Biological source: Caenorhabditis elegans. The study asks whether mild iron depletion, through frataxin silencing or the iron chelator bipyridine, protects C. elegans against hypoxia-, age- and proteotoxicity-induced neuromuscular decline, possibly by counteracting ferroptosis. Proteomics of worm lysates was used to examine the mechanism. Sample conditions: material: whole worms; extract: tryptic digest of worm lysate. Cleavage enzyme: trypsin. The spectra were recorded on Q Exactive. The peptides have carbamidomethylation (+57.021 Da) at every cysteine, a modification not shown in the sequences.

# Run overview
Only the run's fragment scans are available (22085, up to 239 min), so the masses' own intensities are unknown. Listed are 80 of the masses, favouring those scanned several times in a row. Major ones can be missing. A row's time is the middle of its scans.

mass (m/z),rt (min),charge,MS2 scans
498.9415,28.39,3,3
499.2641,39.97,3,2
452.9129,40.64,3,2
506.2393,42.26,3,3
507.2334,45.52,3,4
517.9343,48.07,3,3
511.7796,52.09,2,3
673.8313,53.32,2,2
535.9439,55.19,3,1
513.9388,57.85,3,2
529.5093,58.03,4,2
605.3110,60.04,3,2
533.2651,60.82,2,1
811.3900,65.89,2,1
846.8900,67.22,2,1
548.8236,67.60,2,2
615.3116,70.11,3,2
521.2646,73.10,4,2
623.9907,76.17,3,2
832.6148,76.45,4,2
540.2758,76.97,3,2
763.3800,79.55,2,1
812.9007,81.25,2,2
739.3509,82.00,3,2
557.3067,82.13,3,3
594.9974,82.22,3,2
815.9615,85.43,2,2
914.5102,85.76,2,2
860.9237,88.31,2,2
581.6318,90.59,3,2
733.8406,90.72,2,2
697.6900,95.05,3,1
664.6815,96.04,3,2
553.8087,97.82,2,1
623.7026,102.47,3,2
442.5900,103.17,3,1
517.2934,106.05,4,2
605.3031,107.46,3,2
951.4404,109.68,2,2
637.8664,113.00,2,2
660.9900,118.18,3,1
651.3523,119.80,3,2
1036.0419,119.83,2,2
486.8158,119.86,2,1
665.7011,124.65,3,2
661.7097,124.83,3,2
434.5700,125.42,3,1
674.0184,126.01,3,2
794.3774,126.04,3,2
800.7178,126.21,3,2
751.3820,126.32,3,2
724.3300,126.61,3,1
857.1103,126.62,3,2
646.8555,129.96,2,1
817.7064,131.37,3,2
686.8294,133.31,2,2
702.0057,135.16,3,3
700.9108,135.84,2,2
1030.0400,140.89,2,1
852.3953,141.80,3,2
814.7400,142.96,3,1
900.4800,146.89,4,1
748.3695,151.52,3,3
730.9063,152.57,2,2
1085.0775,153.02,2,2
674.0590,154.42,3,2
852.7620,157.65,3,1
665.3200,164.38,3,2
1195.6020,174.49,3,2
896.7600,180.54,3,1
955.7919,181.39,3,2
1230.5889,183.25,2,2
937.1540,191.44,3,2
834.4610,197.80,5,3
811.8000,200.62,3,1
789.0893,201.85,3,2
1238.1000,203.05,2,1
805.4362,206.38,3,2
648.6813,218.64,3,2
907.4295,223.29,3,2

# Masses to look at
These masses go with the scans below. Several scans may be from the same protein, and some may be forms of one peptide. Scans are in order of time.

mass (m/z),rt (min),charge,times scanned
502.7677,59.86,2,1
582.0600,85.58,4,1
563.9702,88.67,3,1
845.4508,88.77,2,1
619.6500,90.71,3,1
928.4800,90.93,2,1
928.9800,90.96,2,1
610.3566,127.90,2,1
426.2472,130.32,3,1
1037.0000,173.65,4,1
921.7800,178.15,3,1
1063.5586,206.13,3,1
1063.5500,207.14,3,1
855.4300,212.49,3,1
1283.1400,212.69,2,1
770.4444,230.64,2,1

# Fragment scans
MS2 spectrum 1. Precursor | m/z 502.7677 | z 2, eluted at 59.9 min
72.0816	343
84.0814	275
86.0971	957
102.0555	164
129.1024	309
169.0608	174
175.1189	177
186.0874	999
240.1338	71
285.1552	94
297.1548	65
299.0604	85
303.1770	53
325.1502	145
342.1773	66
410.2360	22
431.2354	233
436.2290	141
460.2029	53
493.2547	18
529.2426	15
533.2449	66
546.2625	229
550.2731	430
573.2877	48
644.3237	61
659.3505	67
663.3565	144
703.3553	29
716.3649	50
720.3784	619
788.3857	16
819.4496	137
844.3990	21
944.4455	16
Explained peaks:
175.1189	y(1)
436.2290	y(4)
550.2731	y(5)
663.3565	y(6)
720.3784	y(7)
819.4496	y(8)
186.0874	b(2)
285.1552	b(3)
342.1773	b(4)
533.2449	y(5)-NH3
703.3553	y(7)-NH3
169.0608	b(2)-NH3
325.1502	b(4)-NH3
72.0816	Imm-V
86.0971	Imm-L/I
Possible sequences:
1) ANVGINGFGR	high, 99%
Source protein: Glyceraldehyde-3-phosphate dehydrogenase 4 (gpd-4, P17331) (or a close relative)
Likely also present: KTDDLAAELDGAQR, charge 3, m/z 501.59; its peaks: y(2) 303.1770, y(4) 431.2354, b(4) 460.2029, y(5) 546.2625, b(5) 573.2877, b(6) 644.3237, y(6) 659.3505, y(7) 788.3857, b(8) 844.3990

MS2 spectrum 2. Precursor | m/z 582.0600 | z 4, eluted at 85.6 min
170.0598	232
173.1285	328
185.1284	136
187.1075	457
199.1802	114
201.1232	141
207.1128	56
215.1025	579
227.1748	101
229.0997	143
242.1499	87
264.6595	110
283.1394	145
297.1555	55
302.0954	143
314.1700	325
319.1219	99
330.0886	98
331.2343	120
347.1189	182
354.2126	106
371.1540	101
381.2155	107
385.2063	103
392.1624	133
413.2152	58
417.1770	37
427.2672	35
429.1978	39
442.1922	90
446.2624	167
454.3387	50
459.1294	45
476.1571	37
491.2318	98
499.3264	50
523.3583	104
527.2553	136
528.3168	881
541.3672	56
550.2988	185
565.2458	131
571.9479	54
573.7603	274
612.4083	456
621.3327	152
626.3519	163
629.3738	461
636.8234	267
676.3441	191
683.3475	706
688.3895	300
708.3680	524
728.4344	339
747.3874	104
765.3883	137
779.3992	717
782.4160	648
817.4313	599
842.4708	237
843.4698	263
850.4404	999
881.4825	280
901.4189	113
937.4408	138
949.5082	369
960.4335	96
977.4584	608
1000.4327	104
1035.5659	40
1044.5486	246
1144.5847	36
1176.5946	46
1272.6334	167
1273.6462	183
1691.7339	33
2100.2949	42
Explained peaks:
413.2152	y(3)
207.1128	y(3)^2
527.2553	y(4)
683.3475	y(6)
782.4160	y(7)
881.4825	y(8)
1044.5486	y(9)
1272.6334	y(11)
636.8234	y(11)^2
571.9479	y(16)^3
454.3387	b(4)
541.3672	b(5)
612.4083	b(6)
523.3583	b(5)-H2O
371.1540	internal-PSAD
392.1624	internal-PMY
442.1922	internal-PSADA
491.2318	internal-PMYV
1273.6462	y(11) iso1
Possible sequences:
1) KVIISAPSADAPMYVVGVNHEK	high, 98%
Source protein: Glyceraldehyde-3-phosphate dehydrogenase 4 (gpd-4, P17331) (or a close relative)
Likely also present: DVVAASAFVER, charge 2, m/z 582.31; its peaks: b(2) 215.1025, b(3) 314.1700, b(4) 385.2063, y(4) 550.2988, y(5) 621.3327, y(6) 708.3680, y(8) 850.4404, y(9) 949.5082

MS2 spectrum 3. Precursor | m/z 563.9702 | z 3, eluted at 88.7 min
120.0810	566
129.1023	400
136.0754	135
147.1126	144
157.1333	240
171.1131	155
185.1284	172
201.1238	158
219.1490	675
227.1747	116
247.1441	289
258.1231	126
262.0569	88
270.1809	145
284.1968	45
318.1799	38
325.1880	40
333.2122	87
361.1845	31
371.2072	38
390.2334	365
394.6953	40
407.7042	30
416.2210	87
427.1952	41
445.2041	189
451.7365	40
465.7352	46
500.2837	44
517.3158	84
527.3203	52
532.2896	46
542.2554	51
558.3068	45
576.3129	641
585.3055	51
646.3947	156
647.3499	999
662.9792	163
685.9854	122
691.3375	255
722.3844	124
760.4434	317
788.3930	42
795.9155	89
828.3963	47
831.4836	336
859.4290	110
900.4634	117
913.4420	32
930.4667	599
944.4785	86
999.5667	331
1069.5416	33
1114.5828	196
Explained peaks:
147.1126	y(1)
333.2122	y(3)
390.2334	y(4)
647.3499	y(6)
999.5667	y(10)
500.2837	y(10)^2
722.3844	y(14)^2
795.9155	y(15)^2
247.1441	b(2)
361.1845	b(3)
576.3129	b(5)
691.3375	b(6)
788.3930	b(7)
394.6953	b(7)^2
859.4290	b(8)
930.4667	b(9)
465.7352	b(9)^2
1114.5828	b(11)
129.1023	y(1)-H2O
558.3068	b(5)-H2O
913.4420	b(9)-NH3
219.1490	a(2)
157.1333	internal-AI-CO
185.1284	internal-AI
258.1231	internal-AW
371.2072	internal-IAW
445.2041	internal-NSKD
120.0810	Imm-F
Possible sequences:
1) VFNSKDPAAIAWGSVK	high, 99%
Source protein: Glyceraldehyde-3-phosphate dehydrogenase 4 (gpd-4, P17331) (or a close relative)

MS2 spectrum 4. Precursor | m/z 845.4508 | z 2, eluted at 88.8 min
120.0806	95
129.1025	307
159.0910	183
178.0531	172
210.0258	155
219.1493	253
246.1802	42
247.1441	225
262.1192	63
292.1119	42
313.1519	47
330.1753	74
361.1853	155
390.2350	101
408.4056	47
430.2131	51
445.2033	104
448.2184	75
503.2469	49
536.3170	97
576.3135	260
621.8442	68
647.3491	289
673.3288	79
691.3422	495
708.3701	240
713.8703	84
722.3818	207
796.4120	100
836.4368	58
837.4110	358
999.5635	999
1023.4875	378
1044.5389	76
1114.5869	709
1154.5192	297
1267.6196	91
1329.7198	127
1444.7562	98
Same neutral mass as scan 3, at another charge and at about the same time. Recurring here: scan 3's b(3), b(5), b(6), b(11), y(4), y(6), y(10) and y(14)^2.
Explained peaks:
246.1802	y(2)
390.2350	y(4)
647.3491	y(6)
999.5635	y(10)
621.8442	y(12)^2
1329.7198	y(13)
722.3818	y(14)^2
247.1441	b(2)
361.1853	b(3)
448.2184	b(4)
576.3135	b(5)
691.3422	b(6)
430.2131	b(8)^2
1114.5869	b(11)
129.1025	y(1)-H2O
673.3288	b(6)-H2O
219.1493	a(2)
836.4368	precursor-H2O^2
262.1192	internal-FN
330.1753	internal-NSK
445.2033	internal-NSKD
120.0806	Imm-F
159.0910	Imm-W
Possible sequences:
1) VFNSKDPAAIAWGSVK	high, 99%
Source protein: Glyceraldehyde-3-phosphate dehydrogenase 4 (gpd-4, P17331) (or a close relative)

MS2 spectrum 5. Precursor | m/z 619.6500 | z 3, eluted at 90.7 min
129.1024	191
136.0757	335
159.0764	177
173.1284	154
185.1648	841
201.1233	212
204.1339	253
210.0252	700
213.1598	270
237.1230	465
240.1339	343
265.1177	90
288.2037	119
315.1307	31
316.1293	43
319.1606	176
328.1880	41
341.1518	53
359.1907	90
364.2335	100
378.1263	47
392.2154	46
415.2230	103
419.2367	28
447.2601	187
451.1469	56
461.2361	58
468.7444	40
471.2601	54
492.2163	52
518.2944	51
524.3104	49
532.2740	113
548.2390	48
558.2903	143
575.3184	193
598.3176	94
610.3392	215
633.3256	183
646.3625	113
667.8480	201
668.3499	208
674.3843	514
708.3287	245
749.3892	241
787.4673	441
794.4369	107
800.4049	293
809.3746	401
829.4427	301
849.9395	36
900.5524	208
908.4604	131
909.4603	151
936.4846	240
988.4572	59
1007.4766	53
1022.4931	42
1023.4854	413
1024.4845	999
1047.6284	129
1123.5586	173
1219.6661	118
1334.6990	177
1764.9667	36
Explained peaks:
204.1339	y(2)
319.1606	y(3)
447.2601	y(4)
575.3184	y(5)
674.3843	y(6)
787.4673	y(7)
900.5524	y(8)
1047.6284	y(9)
524.3104	y(9)^2
1219.6661	y(11)
610.3392	y(11)^2
1334.6990	y(12)
667.8480	y(12)^2
749.3892	y(13)^2
159.0764	b(2)
359.1907	b(4)
129.1024	y(1)-H2O
558.2903	y(5)-NH3
240.1339	b(3)-H2O
451.1469	internal-YDGD
471.2601	internal-VQKD
136.0757	Imm-Y
668.3499	y(12)^2 iso1
Possible sequences:
1) GTVTYDGDFLIVQKDGK picked at isotope +1	high, 99%
Source protein: Glyceraldehyde-3-phosphate dehydrogenase 4 (gpd-4, P17331) (or a close relative)

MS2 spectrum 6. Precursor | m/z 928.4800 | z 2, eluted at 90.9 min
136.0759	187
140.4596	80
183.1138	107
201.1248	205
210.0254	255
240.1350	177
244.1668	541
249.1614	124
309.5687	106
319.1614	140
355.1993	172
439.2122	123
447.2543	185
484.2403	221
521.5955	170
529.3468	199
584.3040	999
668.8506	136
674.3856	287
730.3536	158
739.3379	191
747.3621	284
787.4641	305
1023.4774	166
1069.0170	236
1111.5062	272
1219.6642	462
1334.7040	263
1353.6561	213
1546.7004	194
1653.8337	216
Explained peaks:
319.1614	y(3)
447.2543	y(4)
674.3856	y(6)
787.4641	y(7)
1219.6642	y(11)
1334.7040	y(12)
240.1350	b(3)-H2O
136.0759	Imm-Y
Possible sequences:
1) GTVTYDGDFLIVQKDGK	fairly high, 90%
Source protein: Glyceraldehyde-3-phosphate dehydrogenase 4 (gpd-4, P17331) (or a close relative)

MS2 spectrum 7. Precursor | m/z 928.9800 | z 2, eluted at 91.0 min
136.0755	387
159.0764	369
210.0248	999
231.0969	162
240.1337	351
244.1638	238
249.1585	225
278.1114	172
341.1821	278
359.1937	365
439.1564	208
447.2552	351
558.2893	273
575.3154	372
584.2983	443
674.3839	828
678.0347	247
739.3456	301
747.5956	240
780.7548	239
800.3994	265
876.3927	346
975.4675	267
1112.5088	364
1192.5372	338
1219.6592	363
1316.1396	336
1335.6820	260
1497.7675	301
Explained peaks:
447.2552	y(4)
575.3154	y(5)
674.3839	y(6)
1219.6592	y(11)
1497.7675	y(13)
159.0764	b(2)
359.1937	b(4)
558.2893	y(5)-NH3
240.1337	b(3)-H2O
341.1821	b(4)-H2O
136.0755	Imm-Y
Possible sequences:
1) GTVTYDGDFLIVQKDGK picked at isotope +1	fairly high, 90%
Source protein: Glyceraldehyde-3-phosphate dehydrogenase 4 (gpd-4, P17331) (or a close relative)

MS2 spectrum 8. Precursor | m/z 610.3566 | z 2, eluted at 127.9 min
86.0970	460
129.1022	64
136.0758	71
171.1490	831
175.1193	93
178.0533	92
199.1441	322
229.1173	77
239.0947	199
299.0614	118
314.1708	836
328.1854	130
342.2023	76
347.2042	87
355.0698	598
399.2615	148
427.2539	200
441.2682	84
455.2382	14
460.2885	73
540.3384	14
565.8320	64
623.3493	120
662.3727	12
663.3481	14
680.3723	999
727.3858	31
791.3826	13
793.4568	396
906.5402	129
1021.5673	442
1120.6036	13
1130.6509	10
Explained peaks:
175.1193	y(1)
347.2042	y(3)
460.2885	y(4)
623.3493	y(5)
680.3723	y(6)
793.4568	y(7)
906.5402	y(8)
1021.5673	y(9)
199.1441	b(2)
314.1708	b(3)
427.2539	b(4)
540.3384	b(5)
663.3481	y(6)-NH3
171.1490	a(2)
399.2615	a(4)
229.1173	internal-DL
328.1854	internal-VDL
342.2023	internal-DLI
441.2682	internal-VDLI
86.0970	Imm-L/I
136.0758	Imm-Y
Possible sequences:
1) VVDLIGYIATR	high, 99%
Source protein: Glyceraldehyde-3-phosphate dehydrogenase 4 (gpd-4, P17331) (or a close relative)

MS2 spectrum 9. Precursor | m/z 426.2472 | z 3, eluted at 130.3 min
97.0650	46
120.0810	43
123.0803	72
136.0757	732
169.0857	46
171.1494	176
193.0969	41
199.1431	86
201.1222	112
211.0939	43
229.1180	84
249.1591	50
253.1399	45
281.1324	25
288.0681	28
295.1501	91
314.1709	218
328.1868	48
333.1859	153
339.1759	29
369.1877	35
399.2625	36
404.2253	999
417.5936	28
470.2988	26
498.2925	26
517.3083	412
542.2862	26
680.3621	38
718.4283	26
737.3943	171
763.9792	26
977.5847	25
Compared with scan 8, the neutral mass is about 57.02 Da heavier. Shared peaks include scan 8's b(2) and b(3). Shifted by that mass: scan 8's y(3) to 404.2253 (y(4) here), y(4) to 517.3083 (y(5) here), y(5) to 680.3621 (y(6) here), y(6) to 737.3943 (y(7) here).
Explained peaks:
333.1859	y(3)
404.2253	y(4)
517.3083	y(5)
680.3621	y(6)
737.3943	y(7)
199.1431	b(2)
314.1709	b(3)
171.1494	a(2)
201.1222	internal-DL-CO
229.1180	internal-DL
328.1868	internal-VDL
136.0757	Imm-Y
Possible sequences:
1) VVDLIGYIATRG	high, 99%
Source protein: Glyceraldehyde-3-phosphate dehydrogenase 4 (gpd-4, P17331) (or a close relative)

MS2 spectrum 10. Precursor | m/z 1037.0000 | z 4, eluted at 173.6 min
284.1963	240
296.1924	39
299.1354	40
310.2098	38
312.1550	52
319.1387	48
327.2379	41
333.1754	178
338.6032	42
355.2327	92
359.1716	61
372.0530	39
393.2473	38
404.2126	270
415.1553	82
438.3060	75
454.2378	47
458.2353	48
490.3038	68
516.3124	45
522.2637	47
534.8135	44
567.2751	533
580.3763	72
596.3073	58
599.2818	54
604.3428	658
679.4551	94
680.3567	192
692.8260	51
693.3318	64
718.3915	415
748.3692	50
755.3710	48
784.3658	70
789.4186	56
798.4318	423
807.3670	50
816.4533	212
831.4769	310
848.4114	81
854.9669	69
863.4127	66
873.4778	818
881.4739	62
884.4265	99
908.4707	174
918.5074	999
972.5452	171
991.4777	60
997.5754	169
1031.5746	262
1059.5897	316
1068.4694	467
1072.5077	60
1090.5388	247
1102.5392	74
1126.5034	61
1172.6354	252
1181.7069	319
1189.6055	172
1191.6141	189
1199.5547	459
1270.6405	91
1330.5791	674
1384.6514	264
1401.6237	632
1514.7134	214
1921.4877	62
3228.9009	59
Explained peaks:
393.2473	y(3)
604.3428	y(5)
718.3915	y(6)
831.4769	y(7)
918.5074	y(8)
1031.5746	y(9)
1191.6141	y(10)
596.3073	y(10)^2
1102.5392	y(20)^2
284.1963	b(3)
355.2327	b(4)
863.4127	b(8)
991.4777	b(9)
1090.5388	b(10)
1189.6055	b(11)
327.2379	a(4)
359.1716	internal-PNF
458.2353	internal-PNFV
522.2637	internal-PHSSI
Possible sequences:
1) GILAYTEDQVVSTDFVSDPHSSIFDTGACISLNPNFVK picked at isotope +1	fairly high, 90%
Source protein: Glyceraldehyde-3-phosphate dehydrogenase 4 (gpd-4, P17331)

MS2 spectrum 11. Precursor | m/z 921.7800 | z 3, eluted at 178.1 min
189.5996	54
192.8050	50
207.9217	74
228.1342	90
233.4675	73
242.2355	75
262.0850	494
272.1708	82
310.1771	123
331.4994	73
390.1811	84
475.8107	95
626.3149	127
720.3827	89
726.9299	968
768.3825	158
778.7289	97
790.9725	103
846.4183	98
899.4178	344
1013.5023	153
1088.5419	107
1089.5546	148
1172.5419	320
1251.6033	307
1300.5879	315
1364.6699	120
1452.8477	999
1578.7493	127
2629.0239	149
Explained peaks:
310.1771	y(2)
768.3825	y(6)
899.4178	y(7)
1172.5419	y(9)
1300.5879	y(10)
1088.5419	b(10)
1251.6033	b(11)
626.3149	b(11)^2
1364.6699	b(12)
Possible sequences:
1) SETVDSLKDIYIVQCLMETDLYK	fairly high, 90%
Source protein: Mitogen-activated protein kinase mpk-1 (mpk-1, P39745)

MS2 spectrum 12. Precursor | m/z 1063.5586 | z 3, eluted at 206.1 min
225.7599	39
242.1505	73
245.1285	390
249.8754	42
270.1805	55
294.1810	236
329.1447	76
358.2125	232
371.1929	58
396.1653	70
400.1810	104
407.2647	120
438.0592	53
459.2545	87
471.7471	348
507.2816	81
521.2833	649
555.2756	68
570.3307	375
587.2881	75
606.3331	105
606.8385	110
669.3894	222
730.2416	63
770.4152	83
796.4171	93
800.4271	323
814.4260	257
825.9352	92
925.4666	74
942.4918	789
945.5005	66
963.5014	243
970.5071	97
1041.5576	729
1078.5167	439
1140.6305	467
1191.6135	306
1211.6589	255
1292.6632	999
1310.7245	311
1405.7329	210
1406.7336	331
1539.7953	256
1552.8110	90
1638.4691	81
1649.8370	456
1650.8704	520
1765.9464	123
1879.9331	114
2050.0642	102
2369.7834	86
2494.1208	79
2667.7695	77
Explained peaks:
294.1810	y(2)
407.2647	y(3)
570.3307	y(4)
669.3894	y(5)
800.4271	y(6)
963.5014	y(7)
1078.5167	y(8)
1191.6135	y(9)
1292.6632	y(10)
1405.7329	y(11)
1552.8110	y(12)
1649.8370	y(13)
242.1505	b(3)
371.1929	b(4)
814.4260	b(8)
942.4918	b(9)
471.7471	b(9)^2
1041.5576	b(10)
521.2833	b(10)^2
1140.6305	b(11)
1211.6589	b(12)
606.3331	b(12)^2
1310.7245	b(13)
1539.7953	b(15)
770.4152	b(15)^2
796.4171	b(8)-H2O
925.4666	b(9)-NH3
1765.9464	b(17)-H2O
245.1285	internal-PF
270.1805	internal-VVA
329.1447	internal-VND
358.2125	internal-PFI
400.1810	internal-AVND
606.8385	b(12)^2 iso1
1406.7336	y(11) iso1
Possible sequences:
1) AAVEKDTVQVVAVNDPFITIDYMVYLFK	high, 99%
Source protein: Glyceraldehyde-3-phosphate dehydrogenase 4 (gpd-4, P17331) (or a close relative)

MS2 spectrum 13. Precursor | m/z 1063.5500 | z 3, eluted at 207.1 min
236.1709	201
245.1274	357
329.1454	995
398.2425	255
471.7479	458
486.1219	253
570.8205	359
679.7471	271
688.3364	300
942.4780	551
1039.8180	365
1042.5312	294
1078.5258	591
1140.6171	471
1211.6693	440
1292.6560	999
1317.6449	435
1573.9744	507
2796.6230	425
Same precursor as scan 12. The peaks in common include that scan's b(9), b(9)^2, b(11), b(12), y(8) and y(10).
Explained peaks:
1078.5258	y(8)
1292.6560	y(10)
942.4780	b(9)
471.7479	b(9)^2
1140.6171	b(11)
570.8205	b(11)^2
1211.6693	b(12)
245.1274	internal-PF
329.1454	internal-VND
Possible sequences:
1) AAVEKDTVQVVAVNDPFITIDYMVYLFK	low, 60%
Source protein: Glyceraldehyde-3-phosphate dehydrogenase 4 (gpd-4, P17331) (or a close relative), if the peptide is right

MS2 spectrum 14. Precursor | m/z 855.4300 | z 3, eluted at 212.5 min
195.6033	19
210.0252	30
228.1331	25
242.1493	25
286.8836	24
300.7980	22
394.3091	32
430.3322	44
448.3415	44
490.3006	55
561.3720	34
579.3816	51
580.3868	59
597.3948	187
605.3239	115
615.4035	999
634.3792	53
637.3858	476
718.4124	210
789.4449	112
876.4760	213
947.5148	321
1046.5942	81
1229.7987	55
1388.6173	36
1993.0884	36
Explained peaks:
490.3006	y(4)
605.3239	y(5)
718.4124	y(6)
789.4449	y(7)
876.4760	y(8)
947.5148	y(9)
1046.5942	y(10)
Possible sequences:
1) YVNLSYIGEGAYGMVASALDTITR	fairly high, 90%
Source protein: Mitogen-activated protein kinase mpk-1 (mpk-1, P39745)

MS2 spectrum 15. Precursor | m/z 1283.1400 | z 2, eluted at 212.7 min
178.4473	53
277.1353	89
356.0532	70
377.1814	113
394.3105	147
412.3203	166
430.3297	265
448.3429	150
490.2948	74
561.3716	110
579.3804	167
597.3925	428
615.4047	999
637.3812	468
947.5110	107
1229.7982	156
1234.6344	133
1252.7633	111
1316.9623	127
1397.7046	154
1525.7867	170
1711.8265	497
Explained peaks:
490.2948	y(4)
947.5110	y(9)
1234.6344	y(12)
1397.7046	y(13)
1711.8265	y(17)
377.1814	b(3)
Possible sequences:
1) YVNLSYIGEGAYGMVASALDTITR picked at isotope +1	fairly high, 90%
Source protein: Mitogen-activated protein kinase mpk-1 (mpk-1, P39745)

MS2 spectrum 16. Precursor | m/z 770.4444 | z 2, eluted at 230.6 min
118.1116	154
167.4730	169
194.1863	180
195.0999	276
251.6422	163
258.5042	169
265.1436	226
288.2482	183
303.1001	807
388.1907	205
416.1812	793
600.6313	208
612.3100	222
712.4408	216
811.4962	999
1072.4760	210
Explained peaks:
712.4408	y(6)
811.4962	y(7)
303.1001	b(2)
416.1812	b(3)
612.3100	b(5)-H2O
388.1907	a(3)
Possible sequences:
1) [+42.0106]-MEILTVVVPDLIR	fairly high, 90%
Source protein: DUF4265 domain-containing protein (CELE_F22F4.5, Q7JNW8)

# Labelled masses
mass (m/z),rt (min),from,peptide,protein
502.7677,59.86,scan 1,ANVGINGFGR,gpd-4 (or a close relative)
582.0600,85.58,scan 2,KVIISAPSADAPMYVVGVNHEK,gpd-4 (or a close relative)
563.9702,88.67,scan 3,VFNSKDPAAIAWGSVK,gpd-4 (or a close relative)
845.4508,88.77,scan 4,VFNSKDPAAIAWGSVK,gpd-4 (or a close relative)
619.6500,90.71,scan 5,GTVTYDGDFLIVQKDGK picked at isotope +1,gpd-4 (or a close relative)
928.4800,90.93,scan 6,GTVTYDGDFLIVQKDGK,gpd-4 (or a close relative)
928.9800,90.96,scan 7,GTVTYDGDFLIVQKDGK picked at isotope +1,gpd-4 (or a close relative)
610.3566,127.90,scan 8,VVDLIGYIATR,gpd-4 (or a close relative)
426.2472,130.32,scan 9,VVDLIGYIATRG,gpd-4 (or a close relative)
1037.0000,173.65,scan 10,GILAYTEDQVVSTDFVSDPHSSIFDTGACISLNPNFVK picked at isotope +1,gpd-4
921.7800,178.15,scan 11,SETVDSLKDIYIVQCLMETDLYK,mpk-1
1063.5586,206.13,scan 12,AAVEKDTVQVVAVNDPFITIDYMVYLFK,gpd-4 (or a close relative)
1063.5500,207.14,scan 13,AAVEKDTVQVVAVNDPFITIDYMVYLFK (uncertain),"gpd-4 (or a close relative), if the peptide is right"
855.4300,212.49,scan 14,YVNLSYIGEGAYGMVASALDTITR,mpk-1
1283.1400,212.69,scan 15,YVNLSYIGEGAYGMVASALDTITR picked at isotope +1,mpk-1
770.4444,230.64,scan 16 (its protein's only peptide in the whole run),[+42.0106]-MEILTVVVPDLIR,DUF4265 domain-containing protein (Q7JNW8) (rests on one peptide)

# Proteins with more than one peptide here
- Scans 1, 2, 3, 4, 5, 6, 7, 8, 9, 10 and 12: 8 peptides of Glyceraldehyde-3-phosphate dehydrogenase 4 (gpd-4, P17331). These scans cover residues 4-13, 21-48, 58-74, 81-96, 123-144, 278-315 and 330-341 of its 341 residues. 7 of the peptides could also come from a close relative. Scan 13 may belong here too.
- Scans 11, 14 and 15: 2 peptides of Mitogen-activated protein kinase mpk-1 (mpk-1, P39745). These scans cover residues 96-119 and 163-185 of its 444 residues.